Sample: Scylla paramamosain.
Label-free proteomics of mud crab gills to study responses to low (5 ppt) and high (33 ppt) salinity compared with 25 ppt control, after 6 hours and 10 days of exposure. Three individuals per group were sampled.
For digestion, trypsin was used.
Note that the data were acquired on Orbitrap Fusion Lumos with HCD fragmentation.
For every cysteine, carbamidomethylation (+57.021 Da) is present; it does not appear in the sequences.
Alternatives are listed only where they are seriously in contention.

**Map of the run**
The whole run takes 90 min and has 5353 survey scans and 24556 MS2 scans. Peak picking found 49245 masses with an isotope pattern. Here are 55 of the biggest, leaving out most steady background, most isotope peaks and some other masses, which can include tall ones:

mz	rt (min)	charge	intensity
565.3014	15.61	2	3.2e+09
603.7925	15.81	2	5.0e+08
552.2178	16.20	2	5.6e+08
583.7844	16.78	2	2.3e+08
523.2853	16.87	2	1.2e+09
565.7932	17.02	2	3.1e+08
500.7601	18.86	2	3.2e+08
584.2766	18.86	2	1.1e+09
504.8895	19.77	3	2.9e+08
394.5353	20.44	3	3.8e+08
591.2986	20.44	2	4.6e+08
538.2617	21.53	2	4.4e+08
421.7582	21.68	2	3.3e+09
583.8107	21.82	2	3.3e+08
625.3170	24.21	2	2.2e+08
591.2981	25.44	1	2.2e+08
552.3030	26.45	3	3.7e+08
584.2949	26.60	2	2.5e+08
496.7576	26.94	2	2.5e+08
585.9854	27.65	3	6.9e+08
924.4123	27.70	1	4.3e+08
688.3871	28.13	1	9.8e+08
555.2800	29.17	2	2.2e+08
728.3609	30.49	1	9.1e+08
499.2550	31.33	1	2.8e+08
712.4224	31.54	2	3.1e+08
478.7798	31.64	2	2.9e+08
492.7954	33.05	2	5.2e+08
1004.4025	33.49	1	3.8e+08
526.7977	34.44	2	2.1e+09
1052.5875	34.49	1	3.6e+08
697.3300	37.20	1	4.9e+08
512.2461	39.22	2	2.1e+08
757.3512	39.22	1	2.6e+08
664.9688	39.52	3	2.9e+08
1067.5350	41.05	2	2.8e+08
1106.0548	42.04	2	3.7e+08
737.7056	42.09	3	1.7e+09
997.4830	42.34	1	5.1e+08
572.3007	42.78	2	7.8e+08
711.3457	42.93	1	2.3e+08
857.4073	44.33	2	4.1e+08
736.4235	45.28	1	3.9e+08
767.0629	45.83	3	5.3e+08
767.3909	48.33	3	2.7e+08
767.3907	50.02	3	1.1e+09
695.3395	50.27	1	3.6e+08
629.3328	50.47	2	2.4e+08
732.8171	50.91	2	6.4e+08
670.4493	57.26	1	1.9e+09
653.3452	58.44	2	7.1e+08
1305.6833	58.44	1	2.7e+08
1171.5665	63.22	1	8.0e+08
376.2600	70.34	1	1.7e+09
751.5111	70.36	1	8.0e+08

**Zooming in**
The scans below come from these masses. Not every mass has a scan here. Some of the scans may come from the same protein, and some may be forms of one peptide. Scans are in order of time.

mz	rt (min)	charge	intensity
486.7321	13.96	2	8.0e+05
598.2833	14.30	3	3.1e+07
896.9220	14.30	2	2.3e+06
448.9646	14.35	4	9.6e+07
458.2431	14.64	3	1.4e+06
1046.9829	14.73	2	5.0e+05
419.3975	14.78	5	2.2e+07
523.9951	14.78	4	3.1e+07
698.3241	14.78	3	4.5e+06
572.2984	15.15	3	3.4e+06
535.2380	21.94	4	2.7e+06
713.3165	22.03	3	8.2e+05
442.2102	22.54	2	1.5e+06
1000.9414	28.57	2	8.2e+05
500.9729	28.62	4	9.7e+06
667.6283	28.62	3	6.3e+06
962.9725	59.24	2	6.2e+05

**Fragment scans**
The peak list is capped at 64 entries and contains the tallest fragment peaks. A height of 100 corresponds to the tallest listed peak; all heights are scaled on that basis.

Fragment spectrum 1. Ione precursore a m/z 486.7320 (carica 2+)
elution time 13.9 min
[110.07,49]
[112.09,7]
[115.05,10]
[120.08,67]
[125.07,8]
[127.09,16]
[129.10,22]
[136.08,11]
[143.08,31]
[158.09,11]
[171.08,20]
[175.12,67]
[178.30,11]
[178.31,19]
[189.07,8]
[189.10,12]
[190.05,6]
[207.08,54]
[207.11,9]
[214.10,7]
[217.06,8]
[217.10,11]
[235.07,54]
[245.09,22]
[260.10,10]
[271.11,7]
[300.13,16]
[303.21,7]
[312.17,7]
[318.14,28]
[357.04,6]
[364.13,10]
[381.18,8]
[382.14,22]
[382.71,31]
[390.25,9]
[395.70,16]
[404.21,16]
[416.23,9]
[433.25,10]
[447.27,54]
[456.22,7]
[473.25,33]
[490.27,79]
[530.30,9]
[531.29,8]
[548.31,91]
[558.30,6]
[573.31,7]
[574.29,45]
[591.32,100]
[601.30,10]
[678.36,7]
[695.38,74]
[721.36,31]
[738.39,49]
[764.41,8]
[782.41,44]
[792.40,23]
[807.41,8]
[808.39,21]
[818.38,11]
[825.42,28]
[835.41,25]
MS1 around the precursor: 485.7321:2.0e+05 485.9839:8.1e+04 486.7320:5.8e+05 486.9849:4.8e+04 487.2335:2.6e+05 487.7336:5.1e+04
Peak labels: 112.09 immonium R-NH3, 120.08 immonium F, 158.09 y1-NH3, 171.08 b2-CH4SO, 175.12 y1, 207.08 a2, 217.06 b2-H2O, 235.07 b2, 318.14 b3-CH4SO, 364.13 b3-H2O, 382.14 b3, 404.21 y7-H2O++, 416.23 y3-NH3, 433.25 y3, 473.25 y4-NH3, 490.27 y4, 573.31 y5-H2O, 574.29 y5-NH3, 591.32 y5, 721.36 y6-NH3, 738.39 y6, 807.41 y7-H2O, 808.39 y7-NH3, 825.42 y7
Best candidate: M[Oxidation]SFTGSK[Carbamyl]R - 75%

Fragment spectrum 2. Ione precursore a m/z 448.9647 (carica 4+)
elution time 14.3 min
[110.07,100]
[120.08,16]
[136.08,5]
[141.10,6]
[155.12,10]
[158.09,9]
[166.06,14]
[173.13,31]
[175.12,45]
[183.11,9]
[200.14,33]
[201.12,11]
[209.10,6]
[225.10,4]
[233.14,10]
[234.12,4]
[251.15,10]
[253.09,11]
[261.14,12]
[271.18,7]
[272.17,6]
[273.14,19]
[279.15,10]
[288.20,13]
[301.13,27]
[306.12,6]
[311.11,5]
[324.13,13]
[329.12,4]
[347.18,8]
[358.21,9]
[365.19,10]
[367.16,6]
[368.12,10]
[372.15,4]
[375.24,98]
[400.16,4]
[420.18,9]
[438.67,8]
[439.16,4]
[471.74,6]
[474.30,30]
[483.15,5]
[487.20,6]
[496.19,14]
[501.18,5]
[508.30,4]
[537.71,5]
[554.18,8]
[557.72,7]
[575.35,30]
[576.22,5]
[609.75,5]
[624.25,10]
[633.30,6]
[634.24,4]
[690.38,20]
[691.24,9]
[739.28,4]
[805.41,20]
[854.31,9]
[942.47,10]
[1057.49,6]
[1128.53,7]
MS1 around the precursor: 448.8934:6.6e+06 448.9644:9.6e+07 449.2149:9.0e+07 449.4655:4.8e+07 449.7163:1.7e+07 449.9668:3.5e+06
Peak labels: 110.07 immonium H, 136.08 immonium Y, 158.09 y1-NH3, 173.13 internal TV-CO, 175.12 y1, 183.11 internal TV-H2O, 200.14 a2, 201.12 internal TV, 209.10 internal HA, 225.10 internal DH-CO, 251.15 internal IH, 253.09 internal DH, 271.18 y2-NH3, 273.14 internal HY-CO, 288.20 y2, 301.13 internal HY, 324.13 internal HAD, 347.18 b3-H2O, 358.21 y3-NH3, 365.19 b3, 368.12 internal DHD, 375.24 y3, 439.16 internal ADHD, 471.74 y8++, 474.30 y4, 483.15 internal DHDD, 487.20 internal YHAD, 575.35 y5, 609.75 b10++, 633.30 y11++, 690.38 y6, 805.41 y7, 942.47 y8, 1057.49 y9, 1128.53 y10
Best candidate: NIHYHADHDDTVSIR - 99%

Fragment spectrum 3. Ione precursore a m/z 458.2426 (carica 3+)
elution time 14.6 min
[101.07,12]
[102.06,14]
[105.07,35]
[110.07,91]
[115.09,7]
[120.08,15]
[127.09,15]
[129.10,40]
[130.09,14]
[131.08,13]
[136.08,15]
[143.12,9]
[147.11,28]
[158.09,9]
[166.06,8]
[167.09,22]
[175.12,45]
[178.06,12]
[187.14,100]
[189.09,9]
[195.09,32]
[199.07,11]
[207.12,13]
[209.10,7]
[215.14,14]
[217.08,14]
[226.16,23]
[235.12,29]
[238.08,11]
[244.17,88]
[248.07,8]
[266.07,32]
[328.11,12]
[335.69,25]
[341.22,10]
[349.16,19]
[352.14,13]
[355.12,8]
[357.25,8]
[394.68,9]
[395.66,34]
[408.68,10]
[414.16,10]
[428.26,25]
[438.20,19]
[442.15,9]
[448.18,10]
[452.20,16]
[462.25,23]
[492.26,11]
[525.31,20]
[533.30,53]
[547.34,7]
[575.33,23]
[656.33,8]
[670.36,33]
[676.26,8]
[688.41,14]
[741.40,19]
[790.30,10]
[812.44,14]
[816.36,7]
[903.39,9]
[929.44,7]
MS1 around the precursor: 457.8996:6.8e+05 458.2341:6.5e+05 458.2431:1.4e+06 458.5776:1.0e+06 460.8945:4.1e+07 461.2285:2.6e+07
Peak labels: 110.07 immonium H, 129.10 y1-H2O, 130.09 y1-NH3, 147.11 y1, 226.16 y2-H2O, 244.17 y2, 248.07 b2, 341.22 internal NLL, 349.16 internal PHN, 355.12 internal CGH, 357.25 y3, 395.66 b7++, 414.16 a4, 442.15 b4, 452.20 b8++, 462.25 internal PHNL, 575.33 internal PHNLL, 676.26 b6, 688.41 internal PHNLLL, 790.30 b7, 903.39 b8
Best candidate: SCGHPHNLLLPK - 99%
Likely interfering peptide: TIESEAAHGTVTR [z=3] - 175.12 y1, 215.14 b2, 533.30 y5, 670.36 y6, 741.40 y7, 812.44 y8

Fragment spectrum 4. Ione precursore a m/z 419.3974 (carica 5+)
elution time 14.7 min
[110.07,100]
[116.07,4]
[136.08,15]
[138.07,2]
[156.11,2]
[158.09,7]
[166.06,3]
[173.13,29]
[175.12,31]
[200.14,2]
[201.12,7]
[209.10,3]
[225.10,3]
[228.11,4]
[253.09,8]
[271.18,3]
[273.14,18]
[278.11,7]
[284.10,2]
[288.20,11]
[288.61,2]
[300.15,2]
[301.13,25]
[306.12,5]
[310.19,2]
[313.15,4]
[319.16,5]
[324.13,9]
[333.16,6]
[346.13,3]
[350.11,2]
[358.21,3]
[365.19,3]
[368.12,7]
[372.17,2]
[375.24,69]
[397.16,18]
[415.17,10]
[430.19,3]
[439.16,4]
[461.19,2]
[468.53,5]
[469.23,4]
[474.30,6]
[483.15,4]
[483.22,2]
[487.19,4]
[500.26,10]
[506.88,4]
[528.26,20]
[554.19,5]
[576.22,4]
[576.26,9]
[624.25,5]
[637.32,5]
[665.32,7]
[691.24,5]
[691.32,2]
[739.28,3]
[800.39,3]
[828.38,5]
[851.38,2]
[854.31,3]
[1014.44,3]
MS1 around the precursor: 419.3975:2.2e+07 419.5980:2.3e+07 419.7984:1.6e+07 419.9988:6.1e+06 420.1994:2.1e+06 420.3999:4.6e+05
Against scan 2, this peptide measures about 300.12 Da heavier. Recurring here: that scan's y1, y2, y3 and y4. Moved by the same mass: that scan's b3 to 665.32 (b5 here).
Peak labels: 110.07 immonium H, 136.08 immonium Y, 158.09 y1-NH3, 173.13 internal TV-CO, 175.12 y1, 201.12 internal TV, 209.10 internal HA, 225.10 internal DH-CO, 253.09 internal DH, 271.18 y2-NH3, 273.14 a2, 278.11 internal YN, 288.20 y2, 301.13 b2, 324.13 internal HAD, 333.16 b5++, 358.21 y3-NH3, 365.19 internal NIH, 368.12 internal DHD, 372.17 internal YHA, 375.24 y3, 397.16 b3-H2O, 415.17 b3, 430.19 b10+++, 439.16 internal ADHD, 461.19 internal HADH, 468.53 b11+++, 474.30 y4, 483.15 internal DHDD, 483.22 b7++, 487.19 internal YHAD, 500.26 a4, 506.88 b12+++, 528.26 b4, 576.26 b9++, 637.32 a5, 665.32 b5, 800.39 a6, 828.38 b6
Best candidate: HYNIHYHADHDDTVSIR - 99%

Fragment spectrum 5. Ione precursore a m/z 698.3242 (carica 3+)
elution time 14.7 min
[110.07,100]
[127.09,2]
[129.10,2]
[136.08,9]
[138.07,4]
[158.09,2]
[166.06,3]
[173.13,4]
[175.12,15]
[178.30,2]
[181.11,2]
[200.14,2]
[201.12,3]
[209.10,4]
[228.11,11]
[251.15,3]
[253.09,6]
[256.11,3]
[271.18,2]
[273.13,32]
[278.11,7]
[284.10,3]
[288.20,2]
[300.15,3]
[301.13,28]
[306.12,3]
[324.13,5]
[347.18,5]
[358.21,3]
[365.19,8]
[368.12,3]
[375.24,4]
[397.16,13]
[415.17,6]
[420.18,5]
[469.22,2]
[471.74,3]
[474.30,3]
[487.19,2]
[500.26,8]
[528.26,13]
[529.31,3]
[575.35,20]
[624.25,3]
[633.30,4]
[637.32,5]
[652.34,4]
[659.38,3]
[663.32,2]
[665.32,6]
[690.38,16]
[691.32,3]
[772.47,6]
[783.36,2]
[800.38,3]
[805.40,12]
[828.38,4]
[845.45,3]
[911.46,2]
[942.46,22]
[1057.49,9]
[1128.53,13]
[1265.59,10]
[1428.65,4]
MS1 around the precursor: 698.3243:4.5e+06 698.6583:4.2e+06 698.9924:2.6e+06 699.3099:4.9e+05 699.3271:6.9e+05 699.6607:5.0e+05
Same neutral mass as scan 4, at another charge and at about the same time. Recurring here: scan 4's b3, b4, b5, b6, y1, y2, y3 and y4.
Peak labels: 110.07 immonium H, 136.08 immonium Y, 158.09 y1-NH3, 173.13 internal TV-CO, 175.12 y1, 181.11 internal HA-CO, 201.12 internal TV, 209.10 internal HA, 251.15 internal IH, 253.09 internal DH, 271.18 y2-NH3, 273.13 a2, 278.11 internal YN, 288.20 y2, 301.13 b2, 324.13 internal HAD, 358.21 y3-NH3, 365.19 internal NIH, 368.12 internal DHD, 375.24 y3, 397.16 b3-H2O, 415.17 b3, 471.74 y8++, 474.30 y4, 487.19 internal YHAD, 500.26 a4, 528.26 b4, 575.35 y5, 633.30 y11++, 637.32 a5, 665.32 b5, 690.38 y6, 783.36 y13++, 800.38 a6, 805.40 y7, 828.38 b6, 942.46 y8, 1057.49 y9, 1128.53 y10, 1265.59 y11, 1428.65 y12
Best candidate: HYNIHYHADHDDTVSIR - 99%

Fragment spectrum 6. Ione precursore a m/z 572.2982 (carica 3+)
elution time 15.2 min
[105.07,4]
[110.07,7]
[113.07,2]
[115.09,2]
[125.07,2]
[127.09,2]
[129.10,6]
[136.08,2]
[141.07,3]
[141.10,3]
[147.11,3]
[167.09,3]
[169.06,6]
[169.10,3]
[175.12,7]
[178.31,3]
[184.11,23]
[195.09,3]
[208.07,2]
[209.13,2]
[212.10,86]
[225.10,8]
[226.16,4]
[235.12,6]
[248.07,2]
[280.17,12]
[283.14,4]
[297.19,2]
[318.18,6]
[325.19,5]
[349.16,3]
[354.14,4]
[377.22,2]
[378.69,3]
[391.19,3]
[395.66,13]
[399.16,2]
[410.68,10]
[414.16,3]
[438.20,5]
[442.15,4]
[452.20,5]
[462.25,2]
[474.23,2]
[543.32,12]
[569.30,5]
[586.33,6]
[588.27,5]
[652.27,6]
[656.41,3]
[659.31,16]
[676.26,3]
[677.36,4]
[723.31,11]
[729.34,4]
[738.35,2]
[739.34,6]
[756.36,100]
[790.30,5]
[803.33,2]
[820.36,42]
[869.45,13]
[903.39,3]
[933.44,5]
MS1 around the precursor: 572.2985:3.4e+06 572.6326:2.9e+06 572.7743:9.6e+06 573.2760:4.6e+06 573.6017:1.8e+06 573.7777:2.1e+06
Peak labels: 110.07 immonium H, 129.10 y1-H2O, 147.11 y1, 248.07 b2, 318.18 y3, 395.66 b7++, 414.16 a4, 442.15 b4, 452.20 b8++, 569.30 y5-NH3, 586.33 y5, 676.26 b6, 790.30 b7, 903.39 b8
Best candidate: SCGHPHNLLLPK[Carbamyl]GNK - 35%

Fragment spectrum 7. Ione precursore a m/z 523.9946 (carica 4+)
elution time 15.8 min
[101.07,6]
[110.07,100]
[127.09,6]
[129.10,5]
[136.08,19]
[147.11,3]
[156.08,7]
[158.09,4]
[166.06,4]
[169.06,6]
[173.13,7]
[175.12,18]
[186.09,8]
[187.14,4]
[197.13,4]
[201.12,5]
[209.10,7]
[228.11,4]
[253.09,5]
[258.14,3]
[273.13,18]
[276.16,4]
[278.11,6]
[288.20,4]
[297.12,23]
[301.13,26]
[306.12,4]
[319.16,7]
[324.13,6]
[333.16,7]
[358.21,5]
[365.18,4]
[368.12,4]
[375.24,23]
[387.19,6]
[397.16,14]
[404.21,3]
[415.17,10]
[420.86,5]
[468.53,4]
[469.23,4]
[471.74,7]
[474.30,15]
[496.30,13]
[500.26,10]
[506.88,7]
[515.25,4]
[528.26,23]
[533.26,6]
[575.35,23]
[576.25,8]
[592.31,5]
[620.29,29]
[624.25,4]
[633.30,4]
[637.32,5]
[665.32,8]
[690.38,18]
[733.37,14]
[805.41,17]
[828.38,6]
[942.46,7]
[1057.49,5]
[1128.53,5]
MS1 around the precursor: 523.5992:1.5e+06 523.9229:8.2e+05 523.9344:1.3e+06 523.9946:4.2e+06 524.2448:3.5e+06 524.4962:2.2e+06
Same neutral mass as scan 4, in a different charge state. Shared peaks include that scan's b6, b9++, b11+++, b12+++, y1, y2, y3 and y4.
Peak labels: 110.07 immonium H, 136.08 immonium Y, 158.09 y1-NH3, 173.13 internal TV-CO, 175.12 y1, 201.12 internal TV, 209.10 internal HA, 253.09 internal DH, 273.13 a2, 278.11 internal YN, 288.20 y2, 301.13 b2, 324.13 internal HAD, 333.16 b5++, 358.21 y3-NH3, 368.12 internal DHD, 375.24 y3, 397.16 b3-H2O, 415.17 b3, 468.53 b11+++, 471.74 y8++, 474.30 y4, 500.26 a4, 506.88 b12+++, 528.26 b4, 575.35 y5, 576.25 b9++, 633.30 y11++, 637.32 a5, 665.32 b5, 690.38 y6, 805.41 y7, 828.38 b6, 942.46 y8, 1057.49 y9, 1128.53 y10
Best candidate: HYNIHYHADHDDTVSIR - 99%

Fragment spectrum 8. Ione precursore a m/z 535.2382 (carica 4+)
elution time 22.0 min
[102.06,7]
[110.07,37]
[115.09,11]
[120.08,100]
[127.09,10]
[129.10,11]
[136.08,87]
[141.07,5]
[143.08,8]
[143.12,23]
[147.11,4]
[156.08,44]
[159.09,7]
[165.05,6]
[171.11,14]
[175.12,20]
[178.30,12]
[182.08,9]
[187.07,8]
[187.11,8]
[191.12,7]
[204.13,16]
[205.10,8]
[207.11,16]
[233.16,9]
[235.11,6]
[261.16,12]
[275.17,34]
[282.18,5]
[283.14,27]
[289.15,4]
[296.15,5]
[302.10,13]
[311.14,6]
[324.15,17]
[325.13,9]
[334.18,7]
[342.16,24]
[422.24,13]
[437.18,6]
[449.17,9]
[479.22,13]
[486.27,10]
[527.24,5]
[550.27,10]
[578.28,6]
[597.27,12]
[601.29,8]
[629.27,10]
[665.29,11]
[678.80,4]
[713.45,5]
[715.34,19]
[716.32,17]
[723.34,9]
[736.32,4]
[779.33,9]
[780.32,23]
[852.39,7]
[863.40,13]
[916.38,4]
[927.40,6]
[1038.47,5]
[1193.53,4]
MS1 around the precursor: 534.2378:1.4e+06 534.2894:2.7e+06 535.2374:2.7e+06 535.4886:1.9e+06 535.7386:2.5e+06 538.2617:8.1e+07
Peak labels: 102.06 immonium E, 110.07 immonium H, 120.08 immonium F, 136.08 immonium Y, 143.12 a2, 156.08 y1, 159.09 immonium W, 171.11 b2, 187.07 internal GE, 205.10 internal FG, 207.11 internal AY-CO, 235.11 internal AY, 283.14 internal YF-CO, 302.10 internal GED, 311.14 internal YF, 324.15 y2-H2O, 334.18 b3, 342.16 y2, 449.17 internal FGED, 479.22 y3, 527.24 y8++, 578.28 y4, 597.27 y10-CH4SO++, 629.27 y10++, 678.80 y11++, 715.34 y5, 736.32 y12++, 852.39 y6, 863.40 b8-H2O, 1193.53 y10-CH4SO
Best candidate: VAYFGEDVGM[Oxidation]NSHHVHWH - 99%

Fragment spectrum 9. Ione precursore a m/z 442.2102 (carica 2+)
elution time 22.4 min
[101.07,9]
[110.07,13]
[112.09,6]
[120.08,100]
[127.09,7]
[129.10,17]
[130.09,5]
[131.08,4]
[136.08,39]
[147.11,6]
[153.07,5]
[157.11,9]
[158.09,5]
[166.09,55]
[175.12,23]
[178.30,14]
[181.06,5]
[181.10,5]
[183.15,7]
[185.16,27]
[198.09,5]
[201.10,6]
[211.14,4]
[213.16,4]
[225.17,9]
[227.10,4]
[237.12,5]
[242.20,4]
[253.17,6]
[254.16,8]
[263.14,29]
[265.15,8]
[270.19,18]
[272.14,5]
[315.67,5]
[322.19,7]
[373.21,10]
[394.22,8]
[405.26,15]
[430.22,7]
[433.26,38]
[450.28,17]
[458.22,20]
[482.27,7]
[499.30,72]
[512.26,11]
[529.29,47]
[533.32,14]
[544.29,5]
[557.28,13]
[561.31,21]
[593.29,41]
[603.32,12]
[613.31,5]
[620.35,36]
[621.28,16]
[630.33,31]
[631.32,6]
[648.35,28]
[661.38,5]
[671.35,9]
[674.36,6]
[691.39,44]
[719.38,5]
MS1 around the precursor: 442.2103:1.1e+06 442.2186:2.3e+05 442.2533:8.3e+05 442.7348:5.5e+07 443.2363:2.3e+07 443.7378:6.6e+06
Peak labels: 112.09 immonium R-NH3, 120.08 immonium F, 136.08 immonium Y, 166.09 y1, 254.16 b2, 263.14 y2, 394.22 b4-CH4SO, 430.22 a4, 458.22 b4, 557.28 b5-CH4SO, 593.29 a5, 621.28 b5
Best candidate: RPM[Oxidation]GYPF - 95%

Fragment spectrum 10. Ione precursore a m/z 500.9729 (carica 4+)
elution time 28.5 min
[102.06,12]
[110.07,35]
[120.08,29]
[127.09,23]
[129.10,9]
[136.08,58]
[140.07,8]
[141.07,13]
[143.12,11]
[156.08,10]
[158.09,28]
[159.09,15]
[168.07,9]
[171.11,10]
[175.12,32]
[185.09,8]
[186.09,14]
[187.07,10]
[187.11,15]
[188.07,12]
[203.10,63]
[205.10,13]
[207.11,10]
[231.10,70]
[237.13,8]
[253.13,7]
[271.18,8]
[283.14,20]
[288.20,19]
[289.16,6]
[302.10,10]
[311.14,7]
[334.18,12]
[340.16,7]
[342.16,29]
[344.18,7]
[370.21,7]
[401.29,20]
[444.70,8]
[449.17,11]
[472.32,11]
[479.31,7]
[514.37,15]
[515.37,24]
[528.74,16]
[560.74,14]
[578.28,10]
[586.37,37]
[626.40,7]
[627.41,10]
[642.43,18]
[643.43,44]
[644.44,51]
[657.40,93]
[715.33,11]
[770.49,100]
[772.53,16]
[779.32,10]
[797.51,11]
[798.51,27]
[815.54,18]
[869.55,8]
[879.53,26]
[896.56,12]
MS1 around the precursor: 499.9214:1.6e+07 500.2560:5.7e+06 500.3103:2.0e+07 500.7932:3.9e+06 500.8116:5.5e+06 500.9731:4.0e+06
Compared with scan 8, the neutral mass is about 137.06 Da lighter. Recurring here: that scan's b2 and b3. Shifted by that mass, divided by the ion's charge: scan 8's y2 to 205.10 (y1 here), y3 to 342.16 (y2 here), y5 to 578.28 (y4 here), y10++ to 560.74 (y9++ here).
Peak labels: 102.06 immonium E, 110.07 immonium H, 120.08 immonium F, 136.08 immonium Y, 143.12 a2, 159.09 immonium W, 171.11 b2, 205.10 y1, 334.18 b3, 342.16 y2, 528.74 y9-CH4SO++, 560.74 y9++, 578.28 y4
Best candidate: VAYFGEDVGM[Oxidation]NSHHVHW - 90%

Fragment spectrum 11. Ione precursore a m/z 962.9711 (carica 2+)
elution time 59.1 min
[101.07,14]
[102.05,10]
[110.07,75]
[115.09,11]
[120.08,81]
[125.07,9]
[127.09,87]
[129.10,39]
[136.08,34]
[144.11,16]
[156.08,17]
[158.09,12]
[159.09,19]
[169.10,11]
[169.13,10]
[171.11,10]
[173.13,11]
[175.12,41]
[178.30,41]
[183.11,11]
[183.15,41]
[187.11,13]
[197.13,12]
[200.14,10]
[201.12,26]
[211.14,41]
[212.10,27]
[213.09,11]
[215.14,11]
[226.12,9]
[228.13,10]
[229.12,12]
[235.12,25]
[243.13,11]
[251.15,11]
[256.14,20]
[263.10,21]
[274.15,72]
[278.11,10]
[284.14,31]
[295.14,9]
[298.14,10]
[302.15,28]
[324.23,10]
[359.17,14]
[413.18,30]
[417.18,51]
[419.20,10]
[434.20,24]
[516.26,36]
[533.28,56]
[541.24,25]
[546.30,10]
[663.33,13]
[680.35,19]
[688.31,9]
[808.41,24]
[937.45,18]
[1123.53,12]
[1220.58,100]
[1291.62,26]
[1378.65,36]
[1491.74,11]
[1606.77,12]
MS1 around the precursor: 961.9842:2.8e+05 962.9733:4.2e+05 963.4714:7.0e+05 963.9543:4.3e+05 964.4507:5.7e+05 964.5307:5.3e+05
Peak labels: 101.07 immonium Q, 102.05 immonium E, 120.08 immonium F, 144.11 a1, 158.09 y1-NH3, 159.09 immonium W, 169.10 internal AP, 173.13 internal LS-CO, 175.12 y1, 183.11 internal LS-H2O, 201.12 internal LS, 212.10 internal PN, 229.12 internal DL, 256.14 internal PW-CO, 263.10 internal FD, 284.14 internal PW, 302.15 b2-NH3, 359.17 internal FPN, 413.18 internal PWE, 417.18 b3-NH3, 419.20 y3-NH3, 434.20 b3, 516.26 y4-NH3, 533.28 y4, 541.24 internal PWEQ, 663.33 y5-NH3, 680.35 y5, 688.31 internal PWEQF, 808.41 y6, 937.45 y7, 1123.53 y8, 1220.58 y9, 1291.62 y10, 1378.65 y11, 1491.74 y12, 1606.77 y13
Best candidate: K[Carbamyl]FDLSAPWEQFPNFR - 65%; or [Carbamyl]-KFDLSAPWEQFPNFR - 5%
Same sequence; the site is what is uncertain.

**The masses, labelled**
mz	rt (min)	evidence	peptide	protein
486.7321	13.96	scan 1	M[Oxidation]SFTGSK[Carbamyl]R (uncertain)	a variant or close relative of Tyrosinase copper-binding domain-containing protein (A0AAW0UDF1), if the peptide is right
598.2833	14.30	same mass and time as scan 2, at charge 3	NIHYHADHDDTVSIR	a variant or close relative of Tyrosinase copper-binding domain-containing protein (A0AAW0UDF1)
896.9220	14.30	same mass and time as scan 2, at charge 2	NIHYHADHDDTVSIR	a variant or close relative of Tyrosinase copper-binding domain-containing protein (A0AAW0UDF1)
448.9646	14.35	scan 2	NIHYHADHDDTVSIR	a variant or close relative of Tyrosinase copper-binding domain-containing protein (A0AAW0UDF1)
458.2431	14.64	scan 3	SCGHPHNLLLPK	a variant or close relative of Tyrosinase copper-binding domain-containing protein (A0AAW0UDF1)
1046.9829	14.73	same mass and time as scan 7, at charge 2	HYNIHYHADHDDTVSIR	a variant or close relative of Tyrosinase copper-binding domain-containing protein (A0AAW0UDF1)
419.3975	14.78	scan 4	HYNIHYHADHDDTVSIR	a variant or close relative of Tyrosinase copper-binding domain-containing protein (A0AAW0UDF1)
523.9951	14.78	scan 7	HYNIHYHADHDDTVSIR	a variant or close relative of Tyrosinase copper-binding domain-containing protein (A0AAW0UDF1)
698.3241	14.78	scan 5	HYNIHYHADHDDTVSIR	a variant or close relative of Tyrosinase copper-binding domain-containing protein (A0AAW0UDF1)
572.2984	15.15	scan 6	SCGHPHNLLLPK[Carbamyl]GNK (only a guess)	a variant or close relative of Tyrosinase copper-binding domain-containing protein (A0AAW0UDF1), if the peptide is right
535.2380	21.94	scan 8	VAYFGEDVGM[Oxidation]NSHHVHWH	a variant or close relative of Tyrosinase copper-binding domain-containing protein (A0AAW0UDF1)
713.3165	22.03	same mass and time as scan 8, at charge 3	VAYFGEDVGM[Oxidation]NSHHVHWH	a variant or close relative of Tyrosinase copper-binding domain-containing protein (A0AAW0UDF1)
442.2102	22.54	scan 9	RPM[Oxidation]GYPF	a variant or close relative of Tyrosinase copper-binding domain-containing protein (A0AAW0UDF1)
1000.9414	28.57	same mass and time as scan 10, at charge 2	VAYFGEDVGM[Oxidation]NSHHVHW	a variant or close relative of Tyrosinase copper-binding domain-containing protein (A0AAW0UDF1)
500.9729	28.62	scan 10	VAYFGEDVGM[Oxidation]NSHHVHW	a variant or close relative of Tyrosinase copper-binding domain-containing protein (A0AAW0UDF1)
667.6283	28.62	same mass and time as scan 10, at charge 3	VAYFGEDVGM[Oxidation]NSHHVHW	a variant or close relative of Tyrosinase copper-binding domain-containing protein (A0AAW0UDF1)
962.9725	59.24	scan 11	K[Carbamyl]FDLSAPWEQFPNFR (uncertain)	NADH dehydrogenase [ubiquinone] iron-sulfur protein 3, mitochondrial (A0AAW0UHQ7), if the peptide is right

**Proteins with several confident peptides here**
- Scans 2, 3, 4, 5, 7, 8, 9 and 10: 6 peptides of Tyrosinase copper-binding domain-containing protein (O3P69_004988, A0AAW0UDF1) or of its close relatives. Scans 1 and 6 may belong here too.